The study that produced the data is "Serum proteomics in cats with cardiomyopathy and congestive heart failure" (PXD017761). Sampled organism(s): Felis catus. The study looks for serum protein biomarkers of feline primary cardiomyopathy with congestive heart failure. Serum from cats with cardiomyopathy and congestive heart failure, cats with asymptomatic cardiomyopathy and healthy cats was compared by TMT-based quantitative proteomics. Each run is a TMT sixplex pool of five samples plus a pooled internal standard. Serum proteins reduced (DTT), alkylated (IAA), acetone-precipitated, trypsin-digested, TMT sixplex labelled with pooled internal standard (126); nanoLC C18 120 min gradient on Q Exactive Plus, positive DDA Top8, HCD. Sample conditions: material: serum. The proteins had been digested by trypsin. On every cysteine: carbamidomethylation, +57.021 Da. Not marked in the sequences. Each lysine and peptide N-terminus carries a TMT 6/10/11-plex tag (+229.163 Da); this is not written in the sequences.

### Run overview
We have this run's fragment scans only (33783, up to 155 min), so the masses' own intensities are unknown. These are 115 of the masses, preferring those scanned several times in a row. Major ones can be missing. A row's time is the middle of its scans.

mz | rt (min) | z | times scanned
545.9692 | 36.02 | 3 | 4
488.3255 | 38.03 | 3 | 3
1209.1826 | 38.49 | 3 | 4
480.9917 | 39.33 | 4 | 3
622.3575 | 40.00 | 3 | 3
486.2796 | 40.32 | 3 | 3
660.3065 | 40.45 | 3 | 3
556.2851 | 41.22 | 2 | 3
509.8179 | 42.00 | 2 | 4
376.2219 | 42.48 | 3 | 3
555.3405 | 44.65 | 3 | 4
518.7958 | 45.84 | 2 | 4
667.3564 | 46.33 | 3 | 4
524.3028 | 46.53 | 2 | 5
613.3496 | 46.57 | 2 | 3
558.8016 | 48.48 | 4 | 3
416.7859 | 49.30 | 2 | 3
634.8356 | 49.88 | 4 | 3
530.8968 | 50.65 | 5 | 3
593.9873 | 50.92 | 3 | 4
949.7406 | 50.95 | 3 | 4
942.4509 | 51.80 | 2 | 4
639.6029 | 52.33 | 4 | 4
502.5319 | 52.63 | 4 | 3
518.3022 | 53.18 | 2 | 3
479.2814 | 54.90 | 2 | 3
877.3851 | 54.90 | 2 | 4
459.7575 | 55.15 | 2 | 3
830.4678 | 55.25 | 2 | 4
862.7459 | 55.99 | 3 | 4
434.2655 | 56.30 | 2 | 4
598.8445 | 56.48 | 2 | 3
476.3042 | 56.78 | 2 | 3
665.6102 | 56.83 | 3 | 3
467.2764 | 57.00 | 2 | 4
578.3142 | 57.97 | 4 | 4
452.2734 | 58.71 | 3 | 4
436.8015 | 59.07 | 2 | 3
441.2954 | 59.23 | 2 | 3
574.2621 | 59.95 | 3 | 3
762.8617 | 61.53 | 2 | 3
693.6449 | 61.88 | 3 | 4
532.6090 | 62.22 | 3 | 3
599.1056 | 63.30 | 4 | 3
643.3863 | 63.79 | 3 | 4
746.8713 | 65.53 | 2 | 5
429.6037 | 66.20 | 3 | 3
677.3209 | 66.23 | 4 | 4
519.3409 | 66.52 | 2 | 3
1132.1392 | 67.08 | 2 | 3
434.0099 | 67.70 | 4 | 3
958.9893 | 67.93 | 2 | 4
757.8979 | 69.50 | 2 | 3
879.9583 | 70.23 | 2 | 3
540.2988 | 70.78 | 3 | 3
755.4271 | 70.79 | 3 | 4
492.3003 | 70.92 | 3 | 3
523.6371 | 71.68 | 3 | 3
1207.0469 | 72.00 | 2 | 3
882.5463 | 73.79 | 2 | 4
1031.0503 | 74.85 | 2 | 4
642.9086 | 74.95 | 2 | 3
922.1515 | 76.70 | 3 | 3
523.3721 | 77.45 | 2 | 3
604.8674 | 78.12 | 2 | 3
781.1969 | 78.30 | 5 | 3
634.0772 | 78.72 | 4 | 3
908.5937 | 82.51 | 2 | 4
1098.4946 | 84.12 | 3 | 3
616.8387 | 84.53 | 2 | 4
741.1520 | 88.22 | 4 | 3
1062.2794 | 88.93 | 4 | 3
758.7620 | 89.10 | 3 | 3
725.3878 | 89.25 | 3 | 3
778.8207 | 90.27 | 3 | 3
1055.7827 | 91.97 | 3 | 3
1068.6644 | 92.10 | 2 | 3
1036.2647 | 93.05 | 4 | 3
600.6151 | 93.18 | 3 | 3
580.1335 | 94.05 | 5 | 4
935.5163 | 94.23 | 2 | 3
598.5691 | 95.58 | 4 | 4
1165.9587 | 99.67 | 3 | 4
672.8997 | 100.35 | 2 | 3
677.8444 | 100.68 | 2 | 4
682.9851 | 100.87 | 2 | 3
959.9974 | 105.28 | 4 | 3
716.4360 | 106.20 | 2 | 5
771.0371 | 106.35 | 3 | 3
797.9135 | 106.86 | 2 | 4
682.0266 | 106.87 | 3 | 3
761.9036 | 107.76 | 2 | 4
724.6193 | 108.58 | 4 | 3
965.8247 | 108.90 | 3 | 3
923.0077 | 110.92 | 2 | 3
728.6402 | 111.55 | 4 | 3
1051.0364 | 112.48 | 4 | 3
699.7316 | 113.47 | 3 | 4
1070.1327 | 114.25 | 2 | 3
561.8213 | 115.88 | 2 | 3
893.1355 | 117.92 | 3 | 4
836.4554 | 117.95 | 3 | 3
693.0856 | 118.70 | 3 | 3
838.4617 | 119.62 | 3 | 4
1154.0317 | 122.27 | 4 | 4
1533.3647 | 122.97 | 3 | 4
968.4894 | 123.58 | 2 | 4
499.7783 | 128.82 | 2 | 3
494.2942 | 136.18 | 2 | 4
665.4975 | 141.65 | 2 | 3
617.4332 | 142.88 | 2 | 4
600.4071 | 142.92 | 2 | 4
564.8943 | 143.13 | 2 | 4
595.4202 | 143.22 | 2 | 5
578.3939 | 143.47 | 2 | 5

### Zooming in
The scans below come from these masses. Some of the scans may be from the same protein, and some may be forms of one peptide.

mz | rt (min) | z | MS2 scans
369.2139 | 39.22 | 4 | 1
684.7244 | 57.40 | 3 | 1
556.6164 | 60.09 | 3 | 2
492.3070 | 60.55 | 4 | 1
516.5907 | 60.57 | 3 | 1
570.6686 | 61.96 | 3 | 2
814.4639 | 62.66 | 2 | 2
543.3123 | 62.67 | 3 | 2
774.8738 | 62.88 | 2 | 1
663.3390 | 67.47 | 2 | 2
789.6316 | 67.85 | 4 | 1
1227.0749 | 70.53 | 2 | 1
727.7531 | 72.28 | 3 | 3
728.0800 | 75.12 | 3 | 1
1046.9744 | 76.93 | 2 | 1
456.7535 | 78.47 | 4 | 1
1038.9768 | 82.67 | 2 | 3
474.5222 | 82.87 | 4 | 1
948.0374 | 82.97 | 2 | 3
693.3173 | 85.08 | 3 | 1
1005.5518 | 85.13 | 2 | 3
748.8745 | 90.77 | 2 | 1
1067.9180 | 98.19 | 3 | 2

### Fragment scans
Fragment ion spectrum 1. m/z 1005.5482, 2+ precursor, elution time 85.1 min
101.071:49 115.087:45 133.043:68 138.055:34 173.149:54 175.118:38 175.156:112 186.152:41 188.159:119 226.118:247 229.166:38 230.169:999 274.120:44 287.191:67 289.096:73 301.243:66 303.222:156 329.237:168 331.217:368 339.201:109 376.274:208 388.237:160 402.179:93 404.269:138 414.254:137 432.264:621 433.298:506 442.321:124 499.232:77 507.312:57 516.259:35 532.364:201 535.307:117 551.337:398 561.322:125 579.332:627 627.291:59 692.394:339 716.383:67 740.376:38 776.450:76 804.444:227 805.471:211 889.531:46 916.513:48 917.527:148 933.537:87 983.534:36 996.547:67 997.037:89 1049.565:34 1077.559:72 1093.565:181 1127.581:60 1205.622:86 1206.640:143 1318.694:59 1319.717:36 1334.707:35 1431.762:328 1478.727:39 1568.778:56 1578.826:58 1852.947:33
What each peak is:
  376.274 y1 +K
  433.298 y2 +G
  532.364 y3 +V
  692.394 y4 +C
  805.471 y5 +L
  933.537 y6 +Q
  1093.565 y7 +C
  1206.640 y8 +L
  1334.707 y9 +Q
  1431.762 y10 +P
  716.383 y10^2
  1578.826 y11 +F
  331.217 b1 +T
  432.264 b2 +T
  579.332 b3 +F
  804.444 b5 +PQ
  917.527 b6 +L
  1077.559 b7 +C
  1205.622 b8 +Q
  1318.694 b9 +L
  1478.727 b10 +C
  916.513 y6-NH3
  414.254 b2-H2O
  561.322 b3-H2O
  303.222 a1
  404.269 a2
  551.337 a3
  776.450 a5
  889.531 a6
  1049.565 a7
  996.547 precursor-H2O^2
  997.037 precursor-NH3^2
  226.118 int(PQ)
  274.120 int(LC)
  289.096 int(CQ)
  339.201 int(PQL)
  402.179 int(QLC)
  499.232 int(PQLC)
  627.291 int(PQLCQ)
  740.376 int(PQLCQL)
  101.071 Imm-Q
  133.043 Imm-C(cam)
  230.169 tag ion
Putative peptide: TTFPQLCQLCVGK (very strong)

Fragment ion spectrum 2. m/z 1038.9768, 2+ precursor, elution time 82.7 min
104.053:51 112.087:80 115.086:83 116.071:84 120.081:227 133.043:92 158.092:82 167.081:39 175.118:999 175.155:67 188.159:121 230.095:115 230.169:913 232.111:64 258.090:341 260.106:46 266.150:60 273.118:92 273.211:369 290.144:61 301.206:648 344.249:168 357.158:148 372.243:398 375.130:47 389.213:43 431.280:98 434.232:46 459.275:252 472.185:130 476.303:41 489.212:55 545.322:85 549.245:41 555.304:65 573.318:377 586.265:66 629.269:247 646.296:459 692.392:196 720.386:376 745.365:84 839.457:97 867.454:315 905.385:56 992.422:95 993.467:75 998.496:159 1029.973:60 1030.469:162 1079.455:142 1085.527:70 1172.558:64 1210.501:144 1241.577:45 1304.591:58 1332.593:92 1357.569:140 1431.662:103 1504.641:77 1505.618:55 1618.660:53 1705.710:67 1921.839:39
What each peak is:
  175.118 y1 +R
  290.144 y2 +D
  389.213 y3 +V
  549.245 y4 +C
  646.296 y5 +P
  745.365 y6 +V
  905.385 y7 +C
  992.422 y8 +S
  1079.455 y9 +S
  1210.501 y10 +M
  1357.569 y11 +F
  1504.641 y12 +F
  1705.710 y14 +SN
  301.206 b1 +A
  372.243 b2 +A
  459.275 b3 +S
  573.318 b4 +N
  720.386 b5 +F
  867.454 b6 +F
  998.496 b7 +M
  1085.527 b8 +S
  1172.558 b9 +S
  1332.593 b10 +C
  1431.662 b11 +V
  158.092 y1-NH3
  273.118 y2-NH3
  629.269 y5-NH3
  555.304 b4-H2O
  273.211 a1
  344.249 a2
  431.280 a3
  545.322 a4
  692.392 a5
  839.457 a6
  1304.591 a10
  1029.973 precursor-H2O^2
  1030.469 precursor-NH3^2
  230.095 int(PC-CO)
  232.111 int(CV-CO)
  258.090 int(PC)
  260.106 int(CV)
  357.158 int(CVP)
  375.130 int(CVD)
  472.185 int(PCVD)
  104.053 Imm-M
  112.087 Imm-R-NH3
  120.081 Imm-F
  133.043 Imm-C(cam)
  230.169 tag ion
Putative peptide: AASNFFMSSCVPCVDR (very strong)

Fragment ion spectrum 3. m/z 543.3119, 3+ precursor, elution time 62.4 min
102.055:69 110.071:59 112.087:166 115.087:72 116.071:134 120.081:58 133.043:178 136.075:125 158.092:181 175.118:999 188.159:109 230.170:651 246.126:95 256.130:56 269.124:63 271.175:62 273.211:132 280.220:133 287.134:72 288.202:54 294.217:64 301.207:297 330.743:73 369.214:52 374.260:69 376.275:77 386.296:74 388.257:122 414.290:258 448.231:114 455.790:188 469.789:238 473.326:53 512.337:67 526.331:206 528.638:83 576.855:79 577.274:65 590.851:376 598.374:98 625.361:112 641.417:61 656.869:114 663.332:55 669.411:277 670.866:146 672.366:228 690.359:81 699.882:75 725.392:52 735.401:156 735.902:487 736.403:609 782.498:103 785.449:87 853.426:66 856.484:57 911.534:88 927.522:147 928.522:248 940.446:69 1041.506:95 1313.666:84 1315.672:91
What each peak is:
  175.118 y1 +R
  288.202 y2 +I
  448.231 y3 +C
  577.274 y4 +E
  690.359 y5 +L
  853.426 y6 +Y
  940.446 y7 +S
  1041.506 y8 +T
  294.217 b1^2 +K
  388.257 b3^2 +TS
  469.789 b4^2 +Y
  526.331 b5^2 +L
  590.851 b6^2 +E
  670.866 b7^2 +C
  158.092 y1-NH3
  271.175 y2-NH3
  102.055 Imm-E
  112.087 Imm-R-NH3
  133.043 Imm-C(cam)
  136.075 Imm-Y
  230.170 tag ion
Putative peptide: KTSYLECIR (very strong)
Likely co-fragmented peptide: ALPSAIER, 2+, precursor 543.33. Ions: b2 414.290, b4 598.374, b5 669.411, y6 672.366, b6 782.498, y7 785.449, b7 911.534

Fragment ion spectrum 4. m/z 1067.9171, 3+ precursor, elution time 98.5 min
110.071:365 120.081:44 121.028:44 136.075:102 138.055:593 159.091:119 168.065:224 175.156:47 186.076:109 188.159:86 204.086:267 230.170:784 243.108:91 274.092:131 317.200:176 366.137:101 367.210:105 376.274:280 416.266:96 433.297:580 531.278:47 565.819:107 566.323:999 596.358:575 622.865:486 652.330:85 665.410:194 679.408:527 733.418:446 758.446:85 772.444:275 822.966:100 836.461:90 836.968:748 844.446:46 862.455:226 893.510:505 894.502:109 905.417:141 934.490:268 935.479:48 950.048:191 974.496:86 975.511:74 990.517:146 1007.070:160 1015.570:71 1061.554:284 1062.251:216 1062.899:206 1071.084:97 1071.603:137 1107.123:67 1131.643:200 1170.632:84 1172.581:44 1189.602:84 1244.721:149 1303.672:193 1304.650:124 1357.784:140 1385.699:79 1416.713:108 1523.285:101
What each peak is:
  376.274 y1 +K
  433.297 y2 +G
  596.358 y3 +Y
  733.418 y4 +H
  367.210 y4^2
  862.455 y5 +E
  990.517 y6 +Q
  1061.554 y7 +A
  531.278 y7^2
  1189.602 y8 +Q
  1303.672 y9 +N
  652.330 y9^2
  317.200 b1 +S
  416.266 b2 +V
  1131.643 b7
  566.323 b7^2
  1244.721 b8 +L
  622.865 b8^2
  1357.784 b9 +I
  679.408 b9^2
  772.444 b10^2 +W
  836.968 b11^2 +E
  893.510 b12^2 +L
  950.048 b13^2 +L
  1007.070 b14^2 +N
  1071.084 b15^2 +Q
  1170.632 b17^2 +AQ
  844.446 y5-H2O
  1172.581 y8-NH3
  1062.251 precursor-NH3^3
  243.108 int(NQ)
  110.071 Imm-H
  136.075 Imm-Y
  159.091 Imm-W
  230.170 tag ion
Putative peptide: SVGGKEDLIWELLNQAQEHYGK (very strong)

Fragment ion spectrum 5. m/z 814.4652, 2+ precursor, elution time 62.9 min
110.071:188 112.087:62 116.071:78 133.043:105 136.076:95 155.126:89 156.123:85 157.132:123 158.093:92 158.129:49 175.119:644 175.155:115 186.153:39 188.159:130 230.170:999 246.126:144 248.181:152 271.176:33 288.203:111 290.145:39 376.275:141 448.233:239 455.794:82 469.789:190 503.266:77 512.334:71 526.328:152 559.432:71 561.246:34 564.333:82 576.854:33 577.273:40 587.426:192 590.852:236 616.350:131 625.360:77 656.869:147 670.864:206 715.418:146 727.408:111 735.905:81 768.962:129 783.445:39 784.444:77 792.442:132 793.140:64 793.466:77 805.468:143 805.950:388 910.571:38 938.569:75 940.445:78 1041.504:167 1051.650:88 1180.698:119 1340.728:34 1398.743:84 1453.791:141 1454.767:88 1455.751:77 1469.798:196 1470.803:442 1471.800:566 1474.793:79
The same neutral mass as scan 3, in a different charge state. The peaks in common include scan 3's b6^2, b7^2, y1, y2, y3, y4, y7 and y8.
What each peak is:
  175.119 y1 +R
  288.203 y2 +I
  448.233 y3 +C
  577.273 y4 +E
  940.445 y7 +SYL
  1041.504 y8 +T
  587.426 b1 +K
  938.569 b4 +TSY
  469.789 b4^2
  1051.650 b5 +L
  526.328 b5^2
  1180.698 b6 +E
  590.852 b6^2
  1340.728 b7 +C
  670.864 b7^2
  1453.791 b8 +I
  727.408 b8^2
  158.093 y1-NH3
  271.176 y2-NH3
  559.432 a1
  910.571 a4
  805.468 precursor-H2O^2
  805.950 precursor-NH3^2
  112.087 Imm-R-NH3
  133.043 Imm-C(cam)
  136.076 Imm-Y
  230.170 tag ion
Putative peptide: KTSYLECIR (very strong)

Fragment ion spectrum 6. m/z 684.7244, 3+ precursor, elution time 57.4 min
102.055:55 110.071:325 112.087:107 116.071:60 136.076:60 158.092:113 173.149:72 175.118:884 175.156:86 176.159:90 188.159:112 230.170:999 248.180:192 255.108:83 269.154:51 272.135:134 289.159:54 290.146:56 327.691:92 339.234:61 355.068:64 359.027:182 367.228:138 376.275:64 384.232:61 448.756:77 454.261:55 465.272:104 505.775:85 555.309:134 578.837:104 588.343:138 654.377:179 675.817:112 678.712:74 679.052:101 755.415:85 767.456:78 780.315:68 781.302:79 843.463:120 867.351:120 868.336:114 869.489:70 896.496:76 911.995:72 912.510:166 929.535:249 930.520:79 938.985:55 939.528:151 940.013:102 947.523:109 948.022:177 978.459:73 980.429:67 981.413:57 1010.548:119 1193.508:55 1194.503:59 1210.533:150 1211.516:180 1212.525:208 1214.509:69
What each peak is:
  175.118 y1 +R
  290.146 y2 +D
  929.535 y6
  465.272 y6^2
  578.837 y8^2 +NL
  843.463 y13^2
  367.228 b1 +H
  454.261 b2 +S
  555.309 b3 +T
  654.377 b4 +V
  327.691 b4^2
  767.456 b5 +L
  384.232 b5^2
  896.496 b6 +E
  448.756 b6^2
  1010.548 b7 +N
  505.775 b7^2
  939.528 b13^2
  158.092 y1-NH3
  272.135 y2-H2O
  912.510 y6-NH3
  269.154 b3-H2O^2
  930.520 b13-H2O^2
  339.234 a1
  679.052 precursor-NH3^3
  102.055 Imm-E
  110.071 Imm-H
  112.087 Imm-R-NH3
  230.170 tag ion
Putative peptide: HSTVLENLPNKADR (very strong)

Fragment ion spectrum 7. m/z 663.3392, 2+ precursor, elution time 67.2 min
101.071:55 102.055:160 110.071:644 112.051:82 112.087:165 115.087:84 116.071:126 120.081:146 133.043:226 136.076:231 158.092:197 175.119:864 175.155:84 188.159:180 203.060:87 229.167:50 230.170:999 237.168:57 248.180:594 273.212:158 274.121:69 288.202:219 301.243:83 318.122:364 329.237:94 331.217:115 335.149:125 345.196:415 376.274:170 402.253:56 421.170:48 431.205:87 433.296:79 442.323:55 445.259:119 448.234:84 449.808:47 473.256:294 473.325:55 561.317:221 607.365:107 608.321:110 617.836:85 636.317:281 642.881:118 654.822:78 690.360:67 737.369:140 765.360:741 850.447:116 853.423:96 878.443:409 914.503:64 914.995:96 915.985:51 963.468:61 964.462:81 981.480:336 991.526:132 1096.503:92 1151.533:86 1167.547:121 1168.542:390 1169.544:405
What each peak is:
  175.119 y1 +R
  335.149 y2 +C
  448.234 y3 +L
  561.317 y4 +L
  690.360 y5 +E
  853.423 y6 +Y
  981.480 y7 +Q
  345.196 b1 +D
  473.256 b2 +Q
  636.317 b3 +Y
  765.360 b4 +E
  878.443 b5 +L
  991.526 b6 +L
  158.092 y1-NH3
  318.122 y2-NH3
  431.205 y3-NH3
  963.468 y7-H2O
  964.462 y7-NH3
  445.259 a2
  608.321 a3
  737.369 a4
  850.447 a5
  654.822 precursor-NH3^2
  274.121 int(LC)
  421.170 int(QYE)
  101.071 Imm-Q
  102.055 Imm-E
  112.087 Imm-R-NH3
  133.043 Imm-C(cam)
  136.076 Imm-Y
  230.170 tag ion
Putative peptide: DQYELLCR (very strong)

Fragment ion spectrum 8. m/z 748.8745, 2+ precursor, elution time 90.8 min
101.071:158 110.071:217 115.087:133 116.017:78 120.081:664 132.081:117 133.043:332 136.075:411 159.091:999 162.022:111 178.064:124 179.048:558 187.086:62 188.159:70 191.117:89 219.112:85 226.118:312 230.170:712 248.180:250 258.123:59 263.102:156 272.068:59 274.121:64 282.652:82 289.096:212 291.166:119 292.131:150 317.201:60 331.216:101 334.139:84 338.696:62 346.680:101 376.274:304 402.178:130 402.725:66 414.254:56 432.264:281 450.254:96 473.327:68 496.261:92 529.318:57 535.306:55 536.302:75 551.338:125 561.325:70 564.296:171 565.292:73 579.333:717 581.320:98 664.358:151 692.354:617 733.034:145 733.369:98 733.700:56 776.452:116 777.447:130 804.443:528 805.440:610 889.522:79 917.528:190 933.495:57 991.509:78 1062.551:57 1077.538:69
Compared with scan 1, this peptide measures about 513.35 Da lighter. Recurring here: that scan's b1, b2, b3, b5 and b6. Moved by the same mass: that scan's y4 to 179.048 (y1 here), y5 to 292.131 (y2 here).
What each peak is:
  179.048 y1 +C
  292.131 y2 +L
  331.216 b1 +T
  432.264 b2 +T
  579.333 b3 +F
  804.443 b5 +PQ
  917.528 b6 +L
  274.121 y2-H2O
  402.178 y3-H2O
  414.254 b2-H2O
  561.325 b3-H2O
  551.338 a3
  776.452 a5
  101.071 Imm-Q
  120.081 Imm-F
  133.043 Imm-C(cam)
  230.170 tag ion
Putative peptide: TTFPQLCQLC (very strong)

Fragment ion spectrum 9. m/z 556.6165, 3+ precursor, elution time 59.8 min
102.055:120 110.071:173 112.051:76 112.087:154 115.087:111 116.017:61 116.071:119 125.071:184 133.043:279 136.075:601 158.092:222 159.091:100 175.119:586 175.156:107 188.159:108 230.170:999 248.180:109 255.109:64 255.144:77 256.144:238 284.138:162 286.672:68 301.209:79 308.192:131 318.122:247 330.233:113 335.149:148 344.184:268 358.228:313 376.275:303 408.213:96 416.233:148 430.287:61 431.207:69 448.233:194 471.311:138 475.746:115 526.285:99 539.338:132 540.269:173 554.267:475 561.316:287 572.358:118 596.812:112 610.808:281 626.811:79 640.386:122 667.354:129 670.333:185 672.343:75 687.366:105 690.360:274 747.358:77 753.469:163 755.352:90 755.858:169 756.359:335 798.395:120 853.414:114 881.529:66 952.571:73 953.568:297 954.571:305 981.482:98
Compared with scan 7, this peptide measures about 342.16 Da heavier. Shared peaks include scan 7's y1, y2, y3, y4, y5, y6 and y7. Shifted by that mass: scan 7's b1 to 687.366 (b4 here).
What each peak is:
  175.119 y1 +R
  335.149 y2 +C
  448.233 y3 +L
  561.316 y4 +L
  690.360 y5 +E
  853.414 y6 +Y
  981.482 y7 +Q
  626.811 y9^2 +RD
  301.209 b1 +A
  416.233 b2 +D
  286.672 b3^2 +R
  687.366 b4 +D
  344.184 b4^2
  408.213 b5^2 +Q
  554.267 b7^2 +YE
  610.808 b8^2 +L
  667.354 b9^2 +L
  747.358 b10^2 +C
  158.092 y1-NH3
  318.122 y2-NH3
  431.207 y3-NH3
  672.343 y5-H2O
  670.333 b4-NH3
  798.395 b5-NH3
  102.055 Imm-E
  112.087 Imm-R-NH3
  133.043 Imm-C(cam)
  136.075 Imm-Y
  230.170 tag ion
Putative peptide: ADRDQYELLCR (very strong)

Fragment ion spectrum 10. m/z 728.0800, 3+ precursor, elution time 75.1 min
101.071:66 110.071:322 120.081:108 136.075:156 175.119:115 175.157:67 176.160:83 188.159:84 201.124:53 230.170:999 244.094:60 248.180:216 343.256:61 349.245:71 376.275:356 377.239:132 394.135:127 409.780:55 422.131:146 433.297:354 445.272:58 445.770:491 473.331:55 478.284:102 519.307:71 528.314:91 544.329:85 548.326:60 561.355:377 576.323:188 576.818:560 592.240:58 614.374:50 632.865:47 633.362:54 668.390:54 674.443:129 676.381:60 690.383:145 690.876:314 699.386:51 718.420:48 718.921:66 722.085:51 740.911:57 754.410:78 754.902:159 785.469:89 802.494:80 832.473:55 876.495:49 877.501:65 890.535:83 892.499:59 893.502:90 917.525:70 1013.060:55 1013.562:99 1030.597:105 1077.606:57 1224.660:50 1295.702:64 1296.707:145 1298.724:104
What each peak is:
  376.275 y1 +K
  433.297 y2 +G
  561.355 y3 +Q
  674.443 y4 +L
  802.494 y5 +Q
  917.525 y6 +D
  890.535 b4
  445.770 b4^2
  519.307 b5^2 +F
  576.818 b6^2 +N(+0.98)
  633.362 b7^2 +L
  690.876 b8^2 +D
  754.902 b9^2 +Q
  544.329 y3-NH3
  785.469 y5-NH3
  722.085 precursor-H2O^3
  244.094 int(DQ)
  101.071 Imm-Q
  120.081 Imm-F
  230.170 tag ion
Putative peptide: KTSDFN(+0.98)LDQLQGK (very strong)

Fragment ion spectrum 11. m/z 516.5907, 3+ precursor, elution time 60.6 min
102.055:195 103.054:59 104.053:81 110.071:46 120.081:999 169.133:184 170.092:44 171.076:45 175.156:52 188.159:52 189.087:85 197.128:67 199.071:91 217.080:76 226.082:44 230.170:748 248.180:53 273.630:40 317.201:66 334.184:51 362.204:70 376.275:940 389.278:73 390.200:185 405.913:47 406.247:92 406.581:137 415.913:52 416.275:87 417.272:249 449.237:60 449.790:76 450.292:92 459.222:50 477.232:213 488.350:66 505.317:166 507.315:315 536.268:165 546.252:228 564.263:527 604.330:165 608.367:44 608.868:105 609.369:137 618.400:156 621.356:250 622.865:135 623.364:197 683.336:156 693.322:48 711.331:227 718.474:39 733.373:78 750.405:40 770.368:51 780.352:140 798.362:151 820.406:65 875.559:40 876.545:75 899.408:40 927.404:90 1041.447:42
What each peak is:
  376.275 y1 +K
  507.315 y2 +M
  621.356 y3 +N
  750.405 y4 +E
  536.268 y7^2 +SFS
  390.200 b1 +C
  477.232 b2 +S
  564.263 b3 +S
  711.331 b4 +F
  798.362 b5 +S
  927.404 b6 +E
  1041.447 b7 +N
  604.330 y3-NH3
  733.373 y4-NH3
  820.406 y5-NH3
  459.222 b2-H2O
  546.252 b3-H2O
  693.322 b4-H2O
  780.352 b5-H2O
  362.204 a1
  449.237 a2
  683.336 a4
  770.368 a5
  899.408 a6
  189.087 int(SE-CO)
  199.071 int(SE-H2O)
  217.080 int(SE)
  102.055 Imm-E
  104.053 Imm-M
  120.081 Imm-F
  230.170 tag ion
Putative peptide: CSSFSENMK (very strong)

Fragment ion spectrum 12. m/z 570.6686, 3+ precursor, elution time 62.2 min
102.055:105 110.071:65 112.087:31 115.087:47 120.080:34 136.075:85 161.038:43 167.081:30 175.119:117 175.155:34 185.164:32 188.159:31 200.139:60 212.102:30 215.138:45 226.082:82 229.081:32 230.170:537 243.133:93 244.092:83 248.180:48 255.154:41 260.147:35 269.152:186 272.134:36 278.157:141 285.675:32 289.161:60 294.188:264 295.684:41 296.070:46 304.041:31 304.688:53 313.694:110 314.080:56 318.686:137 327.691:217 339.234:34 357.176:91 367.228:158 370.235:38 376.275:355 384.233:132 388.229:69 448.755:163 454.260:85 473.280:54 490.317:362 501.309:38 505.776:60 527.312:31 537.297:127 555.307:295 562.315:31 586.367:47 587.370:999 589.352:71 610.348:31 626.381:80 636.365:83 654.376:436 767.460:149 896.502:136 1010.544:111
Against scan 6, the neutral mass is about 342.17 Da lighter. Recurring here: scan 6's b4, b4^2, b5, b5^2, b6, b6^2, b7 and b7^2. Shifted by that mass, divided by the ion's charge: scan 6's y6 to 587.370 (y3 here), y6^2 to 294.188 (y3^2 here).
What each peak is:
  376.275 y1 +K
  490.317 y2 +N
  587.370 y3 +P
  294.188 y3^2
  367.228 b1 +H
  454.260 b2 +S
  555.307 b3 +T
  278.157 b3^2
  654.376 b4 +V
  327.691 b4^2
  767.460 b5 +L
  384.233 b5^2
  896.502 b6 +E
  448.755 b6^2
  1010.544 b7 +N
  505.776 b7^2
  562.315 b8^2 +L
  285.675 y3-NH3^2
  537.297 b3-H2O
  269.152 b3-H2O^2
  636.365 b4-H2O
  318.686 b4-H2O^2
  339.234 a1
  527.312 a3
  626.381 a4
  212.102 int(PN)
  215.138 int(LE-CO)
  226.082 int(EN-H2O)
  243.133 int(LE)
  244.092 int(EN)
  357.176 int(LEN)
  102.055 Imm-E
  110.071 Imm-H
  230.170 tag ion
Putative peptide: HSTVLENLPNK (very strong)

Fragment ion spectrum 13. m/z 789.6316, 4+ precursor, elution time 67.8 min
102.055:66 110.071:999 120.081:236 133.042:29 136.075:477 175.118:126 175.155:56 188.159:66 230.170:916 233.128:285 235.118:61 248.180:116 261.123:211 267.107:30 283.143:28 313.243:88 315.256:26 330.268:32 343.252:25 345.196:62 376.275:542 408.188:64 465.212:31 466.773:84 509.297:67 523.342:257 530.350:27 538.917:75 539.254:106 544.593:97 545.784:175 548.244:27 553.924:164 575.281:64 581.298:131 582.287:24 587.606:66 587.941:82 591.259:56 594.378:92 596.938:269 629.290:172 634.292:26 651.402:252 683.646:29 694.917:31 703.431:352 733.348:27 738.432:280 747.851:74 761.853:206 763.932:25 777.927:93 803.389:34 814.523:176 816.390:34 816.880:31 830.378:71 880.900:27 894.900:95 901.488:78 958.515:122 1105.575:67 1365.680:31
What each peak is:
  376.275 y1 +K
  523.342 y2 +F
  594.378 y3 +A
  651.402 y4 +G
  738.432 y5 +S
  901.488 y6 +Y
  958.515 y7 +G
  1105.575 y8 +F
  1365.680 y10 +PY
  345.196 b1 +D
  575.281 b3 +TE
  466.773 b4^2 +K
  233.128 int(PY-CO)
  261.123 int(PY)
  267.107 int(HE)
  408.188 int(PYF)
  465.212 int(PYFG)
  102.055 Imm-E
  110.071 Imm-H
  120.081 Imm-F
  133.042 Imm-C(cam)
  136.075 Imm-Y
  230.170 tag ion
Putative peptide: DTEKCACSNHEPYFGYSGAFK (very strong)

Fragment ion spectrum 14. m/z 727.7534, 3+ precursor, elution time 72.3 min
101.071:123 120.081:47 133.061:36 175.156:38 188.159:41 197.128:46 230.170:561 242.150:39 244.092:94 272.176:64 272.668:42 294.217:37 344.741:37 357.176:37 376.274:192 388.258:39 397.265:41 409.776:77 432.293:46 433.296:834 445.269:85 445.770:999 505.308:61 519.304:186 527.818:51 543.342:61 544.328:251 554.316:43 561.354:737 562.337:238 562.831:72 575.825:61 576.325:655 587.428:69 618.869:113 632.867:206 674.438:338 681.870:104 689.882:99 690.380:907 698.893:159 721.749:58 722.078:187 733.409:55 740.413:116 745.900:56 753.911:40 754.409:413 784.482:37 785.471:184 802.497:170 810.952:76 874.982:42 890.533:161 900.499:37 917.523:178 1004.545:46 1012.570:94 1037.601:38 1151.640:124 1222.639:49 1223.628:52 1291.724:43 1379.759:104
Against scan 10, the neutral mass is about 0.98 Da lighter. Shared peaks include scan 10's b4^2, b5^2, y1, y2, y3, y4, y5 and y6. Moved by the same mass, divided by the ion's charge: that scan's b6^2 to 576.325, b7^2 to 632.867, b8^2 to 690.380, b9^2 to 754.409.
What each peak is:
  376.274 y1 +K
  433.296 y2 +G
  561.354 y3 +Q
  674.438 y4 +L
  802.497 y5 +Q
  917.523 y6 +D
  1291.724 y9 +FNL
  587.428 b1 +K
  294.217 b1^2
  344.741 b2^2 +T
  388.258 b3^2 +S
  890.533 b4 +D
  445.770 b4^2
  1037.601 b5 +F
  519.304 b5^2
  1151.640 b6 +N
  576.325 b6^2
  632.867 b7^2 +L
  1379.759 b8 +D
  690.380 b8^2
  754.409 b9^2 +Q
  810.952 b10^2 +L
  874.982 b11^2 +Q
  543.342 y3-H2O
  544.328 y3-NH3
  272.668 y3-NH3^2
  785.471 y5-NH3
  900.499 y6-NH3
  681.870 b8-NH3^2
  745.900 b9-NH3^2
  721.749 precursor-H2O^3
  722.078 precursor-NH3^3
  242.150 int(QL)
  244.092 int(DQ)
  357.176 int(LDQ)
  101.071 Imm-Q
  120.081 Imm-F
  230.170 tag ion
Putative peptide: KTSDFNLDQLQGK (very strong)

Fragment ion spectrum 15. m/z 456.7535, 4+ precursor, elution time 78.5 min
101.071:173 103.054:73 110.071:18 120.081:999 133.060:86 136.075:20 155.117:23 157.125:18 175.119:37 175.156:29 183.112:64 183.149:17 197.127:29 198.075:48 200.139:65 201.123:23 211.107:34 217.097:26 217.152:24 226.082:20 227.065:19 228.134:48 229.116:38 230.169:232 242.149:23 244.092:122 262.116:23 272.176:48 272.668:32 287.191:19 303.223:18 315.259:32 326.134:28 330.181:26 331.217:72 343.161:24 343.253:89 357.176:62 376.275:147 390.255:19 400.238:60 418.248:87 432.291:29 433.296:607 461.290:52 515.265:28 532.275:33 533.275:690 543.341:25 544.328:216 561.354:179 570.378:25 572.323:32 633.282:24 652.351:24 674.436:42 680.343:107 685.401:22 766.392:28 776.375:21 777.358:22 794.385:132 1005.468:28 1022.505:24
Compared with scan 14, this peptide measures about 357.25 Da lighter. Shared peaks include scan 14's y1, y2, y3 and y4. Shifted by that mass: scan 14's b4 to 533.275 (b3 here), b5 to 680.343 (b4 here), b6 to 794.385 (b5 here), b8 to 1022.505 (b7 here).
What each peak is:
  376.275 y1 +K
  433.296 y2 +G
  217.152 y2^2
  561.354 y3 +Q
  674.436 y4 +L
  331.217 b1 +T
  418.248 b2 +S
  533.275 b3 +D
  680.343 b4 +F
  794.385 b5 +N
  1022.505 b7 +LD
  543.341 y3-H2O
  544.328 y3-NH3
  272.668 y3-NH3^2
  400.238 b2-H2O
  515.265 b3-H2O
  776.375 b5-H2O
  777.358 b5-NH3
  1005.468 b7-NH3
  303.223 a1
  390.255 a2
  652.351 a4
  766.392 a5
  200.139 int(NL-CO)
  201.123 int(LD-CO)
  228.134 int(NL)
  229.116 int(LD)
  242.149 int(QL)
  244.092 int(DQ)
  262.116 int(FN)
  343.161 int(NLD)
  357.176 int(LDQ)
  101.071 Imm-Q
  120.081 Imm-F
  230.169 tag ion
Putative peptide: TSDFNLDQLQGK (very strong)

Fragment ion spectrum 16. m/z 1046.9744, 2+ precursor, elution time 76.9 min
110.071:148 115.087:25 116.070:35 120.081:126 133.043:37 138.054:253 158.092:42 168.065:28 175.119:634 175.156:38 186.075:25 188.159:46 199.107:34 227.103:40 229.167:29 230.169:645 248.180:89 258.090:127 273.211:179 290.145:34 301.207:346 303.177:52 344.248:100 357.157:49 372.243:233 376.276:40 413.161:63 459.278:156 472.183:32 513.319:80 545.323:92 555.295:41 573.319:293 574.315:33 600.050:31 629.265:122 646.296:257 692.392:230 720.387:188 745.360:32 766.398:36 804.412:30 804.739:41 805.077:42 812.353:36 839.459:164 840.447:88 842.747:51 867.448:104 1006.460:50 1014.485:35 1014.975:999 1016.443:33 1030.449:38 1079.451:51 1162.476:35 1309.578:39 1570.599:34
Against scan 2, the neutral mass is about 16.00 Da heavier. Shared peaks include that scan's b4, b5, b6, y1, y2, y5, y6 and y9. Shifted by that mass: scan 2's b7 to 1014.485.
What each peak is:
  175.119 y1 +R
  290.145 y2 +D
  646.296 y5 +PCV
  745.360 y6 +V
  1079.451 y9 +SSC
  301.207 b1 +A
  372.243 b2 +A
  459.278 b3 +S
  573.319 b4 +N
  720.387 b5 +F
  867.448 b6 +F
  1014.485 b7 +M(+15.99)
  158.092 y1-NH3
  629.265 y5-NH3
  273.211 a1
  344.248 a2
  545.323 a4
  692.392 a5
  839.459 a6
  1014.975 precursor-CH4SO^2
  258.090 int(PC)
  357.157 int(CVP)
  472.183 int(PCVD)
  120.081 Imm-F
  133.043 Imm-C(cam)
  230.169 tag ion
Putative peptide: AASNFFM(+15.99)SSCVPCVDR (very strong)

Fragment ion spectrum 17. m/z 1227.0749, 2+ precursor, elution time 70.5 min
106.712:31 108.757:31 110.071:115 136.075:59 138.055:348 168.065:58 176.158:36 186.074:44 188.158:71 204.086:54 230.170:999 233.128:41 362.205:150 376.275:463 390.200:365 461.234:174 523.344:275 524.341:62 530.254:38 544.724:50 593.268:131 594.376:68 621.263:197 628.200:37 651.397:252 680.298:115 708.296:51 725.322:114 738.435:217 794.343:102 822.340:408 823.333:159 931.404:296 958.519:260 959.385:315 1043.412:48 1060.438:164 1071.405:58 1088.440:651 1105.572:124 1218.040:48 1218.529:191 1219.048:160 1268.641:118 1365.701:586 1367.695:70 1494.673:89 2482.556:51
Relative to scan 13, this peptide measures about 702.36 Da lighter. The peaks in common include that scan's y1, y2, y3, y4, y5, y7, y8 and y10.
What each peak is:
  376.275 y1 +K
  523.344 y2 +F
  594.376 y3 +A
  651.397 y4 +G
  738.435 y5 +S
  958.519 y7 +GY
  1105.572 y8 +F
  1268.641 y9 +Y
  1365.701 y10 +P
  390.200 b1 +C
  461.234 b2 +A
  621.263 b3 +C
  708.296 b4 +S
  822.340 b5 +N
  959.385 b6 +H
  1088.440 b7 +E
  1071.405 b7-NH3
  362.205 a1
  593.268 a3
  680.298 a4
  794.343 a5
  931.404 a6
  1060.438 a7
  1218.040 precursor-H2O^2
  110.071 Imm-H
  136.075 Imm-Y
  230.170 tag ion
Putative peptide: CACSNHEPYFGYSGAFK (very strong)

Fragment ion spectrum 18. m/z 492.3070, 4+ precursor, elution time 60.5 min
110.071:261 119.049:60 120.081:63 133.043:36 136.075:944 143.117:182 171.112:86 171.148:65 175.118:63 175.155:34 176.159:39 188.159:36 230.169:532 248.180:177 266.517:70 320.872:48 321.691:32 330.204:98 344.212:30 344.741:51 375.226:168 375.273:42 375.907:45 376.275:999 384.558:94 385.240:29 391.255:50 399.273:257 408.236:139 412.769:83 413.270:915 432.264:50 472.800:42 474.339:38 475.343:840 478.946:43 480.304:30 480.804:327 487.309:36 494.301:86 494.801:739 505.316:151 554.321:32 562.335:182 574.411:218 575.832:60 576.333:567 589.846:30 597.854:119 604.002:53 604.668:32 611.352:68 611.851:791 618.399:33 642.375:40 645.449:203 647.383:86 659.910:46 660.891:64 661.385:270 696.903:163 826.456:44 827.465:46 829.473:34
What each peak is:
  376.275 y1 +K
  475.343 y2 +V
  574.411 y3 +V
  645.449 y4 +A
  344.741 b2^2 +KT
  413.270 b3^2 +H
  494.801 b4^2 +Y
  330.204 b4^3
  576.333 b5^2 +Y
  384.558 b5^3
  611.851 b6^2 +A
  408.236 b6^3
  661.385 b7^2 +V
  696.903 b8^2 +A
  143.117 int(AV-CO)
  171.112 int(AV)
  110.071 Imm-H
  136.075 Imm-Y
  230.169 tag ion
Putative peptide: KTHYYAVAVVK (very strong)

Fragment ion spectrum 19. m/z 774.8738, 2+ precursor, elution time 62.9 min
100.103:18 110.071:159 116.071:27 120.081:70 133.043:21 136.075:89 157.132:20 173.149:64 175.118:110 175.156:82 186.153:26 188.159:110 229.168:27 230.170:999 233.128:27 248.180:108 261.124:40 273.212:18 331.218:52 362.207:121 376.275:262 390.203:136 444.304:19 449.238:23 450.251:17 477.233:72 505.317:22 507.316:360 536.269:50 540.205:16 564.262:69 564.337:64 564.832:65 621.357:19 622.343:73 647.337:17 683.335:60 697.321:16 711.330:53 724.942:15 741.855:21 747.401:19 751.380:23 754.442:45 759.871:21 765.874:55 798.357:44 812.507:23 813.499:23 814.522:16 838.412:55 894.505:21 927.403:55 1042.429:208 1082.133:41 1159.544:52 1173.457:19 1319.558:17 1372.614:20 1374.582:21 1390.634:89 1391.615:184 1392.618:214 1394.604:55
Compared with scan 11, this peptide measures about 0.98 Da heavier. Shared peaks include that scan's b1, b2, b3, b4, b5, b6, y1 and y2. Shifted by that mass: that scan's b7 to 1042.429, y3 to 622.343, y4 to 751.380.
What each peak is:
  376.275 y1 +K
  507.316 y2 +M
  622.343 y3 +N(+0.98)
  751.380 y4 +E
  838.412 y5 +S
  1159.544 y8 +SSF
  390.203 b1 +C
  477.233 b2 +S
  564.262 b3 +S
  711.330 b4 +F
  798.357 b5 +S
  927.403 b6 +E
  1042.429 b7 +N(+0.98)
  1173.457 b8 +M
  362.207 a1
  449.238 a2
  536.269 a3
  683.335 a4
  765.874 precursor-H2O^2
  120.081 Imm-F
  133.043 Imm-C(cam)
  230.170 tag ion
Putative peptide: CSSFSEN(+0.98)MK (very strong)

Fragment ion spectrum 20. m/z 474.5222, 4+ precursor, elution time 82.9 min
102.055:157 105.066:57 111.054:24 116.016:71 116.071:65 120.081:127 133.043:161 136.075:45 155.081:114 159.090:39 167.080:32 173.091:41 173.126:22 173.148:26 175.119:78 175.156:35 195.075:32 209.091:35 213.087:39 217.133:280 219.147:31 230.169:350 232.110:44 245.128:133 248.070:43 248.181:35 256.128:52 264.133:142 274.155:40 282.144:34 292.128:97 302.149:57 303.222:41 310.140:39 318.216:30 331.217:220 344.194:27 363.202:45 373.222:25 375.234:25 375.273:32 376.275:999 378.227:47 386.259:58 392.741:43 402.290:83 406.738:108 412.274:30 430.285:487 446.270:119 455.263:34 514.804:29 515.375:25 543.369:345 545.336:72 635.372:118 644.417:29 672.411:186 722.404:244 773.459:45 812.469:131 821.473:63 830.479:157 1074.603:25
What each peak is:
  376.275 y1 +K
  635.372 y3 +CV
  722.404 y4 +S
  821.473 y5 +V
  331.217 b1 +T
  430.285 b2 +V
  543.369 b3 +L
  672.411 b4 +E
  773.459 b5 +T
  830.479 b6 +G
  1074.603 b8 +PF
  412.274 b2-H2O
  812.469 b6-H2O
  303.222 a1
  402.290 a2
  515.375 a3
  644.417 a4
  155.081 int(GP)
  217.133 int(PF-CO)
  245.128 int(PF)
  248.070 int(SC)
  256.128 int(TGP)
  302.149 int(GPF)
  344.194 int(PFV)
  102.055 Imm-E
  120.081 Imm-F
  133.043 Imm-C(cam)
  230.169 tag ion
Putative peptide: TVLETGPFVSCVK (very strong)

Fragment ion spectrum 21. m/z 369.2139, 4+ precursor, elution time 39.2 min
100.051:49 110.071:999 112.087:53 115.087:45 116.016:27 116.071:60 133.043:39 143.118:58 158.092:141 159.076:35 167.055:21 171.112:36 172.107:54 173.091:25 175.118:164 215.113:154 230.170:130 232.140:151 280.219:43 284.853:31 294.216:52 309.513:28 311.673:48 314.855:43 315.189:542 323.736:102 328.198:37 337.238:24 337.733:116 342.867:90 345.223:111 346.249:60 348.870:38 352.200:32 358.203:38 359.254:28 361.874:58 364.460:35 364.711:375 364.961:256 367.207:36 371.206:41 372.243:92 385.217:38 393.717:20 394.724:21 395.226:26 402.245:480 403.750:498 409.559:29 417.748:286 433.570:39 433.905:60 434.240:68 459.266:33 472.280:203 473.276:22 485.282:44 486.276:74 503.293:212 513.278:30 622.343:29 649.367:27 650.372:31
What each peak is:
  175.118 y1 +R
  232.140 y2 +G
  345.223 y3 +L
  402.245 y4 +G
  503.293 y5 +T
  294.216 b1^2 +K
  337.733 b2^2 +S
  417.748 b3^2 +C
  486.276 b4^2 +H
  358.203 b5^3 +T
  158.092 y1-NH3
  215.113 y2-NH3
  328.198 y3-NH3
  385.217 y4-NH3
  485.282 y5-H2O
  622.343 y6-H2O
  311.673 y6-H2O^2
  364.711 precursor-H2O^4
  143.118 int(GL-CO)
  159.076 int(TG)
  171.112 int(GL)
  110.071 Imm-H
  112.087 Imm-R-NH3
  133.043 Imm-C(cam)
  230.170 tag ion
  364.961 precursor-H2O^4 isotope
Putative peptide: KSCHTGLGR (very strong)

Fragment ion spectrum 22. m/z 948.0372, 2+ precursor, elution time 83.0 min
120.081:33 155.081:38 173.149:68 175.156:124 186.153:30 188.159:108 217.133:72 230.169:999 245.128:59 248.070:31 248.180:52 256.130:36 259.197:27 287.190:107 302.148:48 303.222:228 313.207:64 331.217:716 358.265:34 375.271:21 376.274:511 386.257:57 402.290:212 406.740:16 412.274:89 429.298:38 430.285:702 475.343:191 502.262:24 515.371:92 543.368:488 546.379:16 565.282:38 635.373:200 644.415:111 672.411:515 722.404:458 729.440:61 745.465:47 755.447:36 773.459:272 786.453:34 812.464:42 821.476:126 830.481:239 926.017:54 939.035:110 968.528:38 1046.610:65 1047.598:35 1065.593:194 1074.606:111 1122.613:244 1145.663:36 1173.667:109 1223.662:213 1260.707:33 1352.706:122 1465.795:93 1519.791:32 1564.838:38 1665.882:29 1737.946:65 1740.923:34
The same neutral mass as scan 20, in a different charge state and at about the same time. Recurring here: that scan's b4, b5, b6, b8, y1, y3, y4 and y5.
What each peak is:
  376.274 y1 +K
  475.343 y2 +V
  635.373 y3 +C
  722.404 y4 +S
  821.476 y5 +V
  1065.593 y7 +PF
  1122.613 y8 +G
  1223.662 y9 +T
  1352.706 y10 +E
  1465.795 y11 +L
  331.217 b1 +T
  430.285 b2 +V
  543.368 b3 +L
  672.411 b4 +E
  773.459 b5 +T
  830.481 b6 +G
  1074.606 b8 +PF
  1173.667 b9 +V
  1260.707 b10 +S
  1519.791 b12 +CV
  358.265 y1-H2O
  412.274 b2-H2O
  755.447 b5-H2O
  812.464 b6-H2O
  303.222 a1
  402.290 a2
  515.371 a3
  644.415 a4
  745.465 a5
  1046.610 a8
  939.035 precursor-H2O^2
  155.081 int(GP)
  217.133 int(PF-CO)
  245.128 int(PF)
  248.070 int(SC)
  256.130 int(TGP)
  302.148 int(GPF)
  120.081 Imm-F
  230.169 tag ion
Putative peptide: TVLETGPFVSCVK (very strong)

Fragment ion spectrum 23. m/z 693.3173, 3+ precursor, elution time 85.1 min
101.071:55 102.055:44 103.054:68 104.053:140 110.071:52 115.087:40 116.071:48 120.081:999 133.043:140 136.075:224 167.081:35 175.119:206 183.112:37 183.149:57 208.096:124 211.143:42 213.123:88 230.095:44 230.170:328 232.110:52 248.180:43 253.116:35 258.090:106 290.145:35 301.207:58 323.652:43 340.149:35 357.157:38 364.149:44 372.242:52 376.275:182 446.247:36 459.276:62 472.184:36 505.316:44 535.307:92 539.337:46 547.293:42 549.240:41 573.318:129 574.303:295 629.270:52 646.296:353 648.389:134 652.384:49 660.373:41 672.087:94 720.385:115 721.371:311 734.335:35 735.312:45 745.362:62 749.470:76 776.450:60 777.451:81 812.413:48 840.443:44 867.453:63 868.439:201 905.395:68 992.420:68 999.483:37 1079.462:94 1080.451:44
Compared with scan 2, this peptide measures about 0.99 Da heavier. Recurring here: that scan's y1, y2, y4, y5, y6, y7, y8 and y9. Shifted by that mass: scan 2's b4 to 574.303, b5 to 721.371, b6 to 868.439, b7 to 999.483.
What each peak is:
  175.119 y1 +R
  290.145 y2 +D
  549.240 y4 +CV
  646.296 y5 +P
  323.652 y5^2
  745.362 y6 +V
  905.395 y7 +C
  992.420 y8 +S
  1079.462 y9 +S
  301.207 b1 +A
  372.242 b2 +A
  459.276 b3 +S
  574.303 b4 +N(+0.98)
  721.371 b5 +F
  868.439 b6 +F
  999.483 b7 +M
  629.270 y5-NH3
  840.443 a6
  230.095 int(PC-CO)
  258.090 int(PC)
  357.157 int(CVP)
  472.184 int(PCVD)
  104.053 Imm-M
  120.081 Imm-F
  133.043 Imm-C(cam)
  230.170 tag ion
Putative peptide: AASN(+0.98)FFMSSCVPCVDR (strong)

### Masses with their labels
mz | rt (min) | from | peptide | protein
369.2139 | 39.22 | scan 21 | KSCHTGLGR | Serotransferrin (A0ABI7XZV6)
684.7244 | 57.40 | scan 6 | HSTVLENLPNKADR | Serotransferrin (A0ABI7XZV6)
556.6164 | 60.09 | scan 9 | ADRDQYELLCR | Serotransferrin (A0ABI7XZV6)
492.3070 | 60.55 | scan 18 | KTHYYAVAVVK | Serotransferrin (A0ABI7XZV6)
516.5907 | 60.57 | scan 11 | CSSFSENMK | Serotransferrin (A0ABI7XZV6)
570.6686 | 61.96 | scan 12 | HSTVLENLPNK | Serotransferrin (A0ABI7XZV6)
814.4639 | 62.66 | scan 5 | KTSYLECIR | Serotransferrin (A0ABI7XZV6)
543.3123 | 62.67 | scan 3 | KTSYLECIR | Serotransferrin (A0ABI7XZV6)
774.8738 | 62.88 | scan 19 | CSSFSEN(+0.98)MK | Serotransferrin (A0ABI7XZV6)
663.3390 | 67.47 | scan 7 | DQYELLCR | Serotransferrin (A0ABI7XZV6)
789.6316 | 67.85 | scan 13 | DTEKCACSNHEPYFGYSGAFK | Serotransferrin (A0ABI7XZV6)
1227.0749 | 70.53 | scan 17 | CACSNHEPYFGYSGAFK | Serotransferrin (A0ABI7XZV6)
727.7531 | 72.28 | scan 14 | KTSDFNLDQLQGK | Serotransferrin (A0ABI7XZV6)
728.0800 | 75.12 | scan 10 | KTSDFN(+0.98)LDQLQGK | Serotransferrin (A0ABI7XZV6)
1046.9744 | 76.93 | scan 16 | AASNFFM(+15.99)SSCVPCVDR | Serotransferrin (A0ABI7XZV6)
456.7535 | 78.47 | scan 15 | TSDFNLDQLQGK | Serotransferrin (A0ABI7XZV6)
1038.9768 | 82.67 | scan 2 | AASNFFMSSCVPCVDR | Serotransferrin (A0ABI7XZV6)
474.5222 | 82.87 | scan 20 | TVLETGPFVSCVK | Serotransferrin (A0ABI7XZV6)
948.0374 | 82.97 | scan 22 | TVLETGPFVSCVK | Serotransferrin (A0ABI7XZV6)
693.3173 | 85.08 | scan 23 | AASN(+0.98)FFMSSCVPCVDR | Serotransferrin (A0ABI7XZV6)
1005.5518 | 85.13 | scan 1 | TTFPQLCQLCVGK | Serotransferrin (A0ABI7XZV6)
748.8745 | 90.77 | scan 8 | TTFPQLCQLC | Serotransferrin (A0ABI7XZV6)
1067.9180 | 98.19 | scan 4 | SVGGKEDLIWELLNQAQEHYGK | Serotransferrin (A0ABI7XZV6)

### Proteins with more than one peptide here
- Scans 1, 2, 3, 4, 5, 6, 7, 8, 9, 10, 11, 12, 13, 14, 15, 16, 17, 18, 19, 20, 21, 22 and 23: 17 peptides of Serotransferrin (TF, A0ABI7XZV6). These scans cover residues 39-69, 111-143, 168-217, 231-252 and 279-300 of its 708 residues.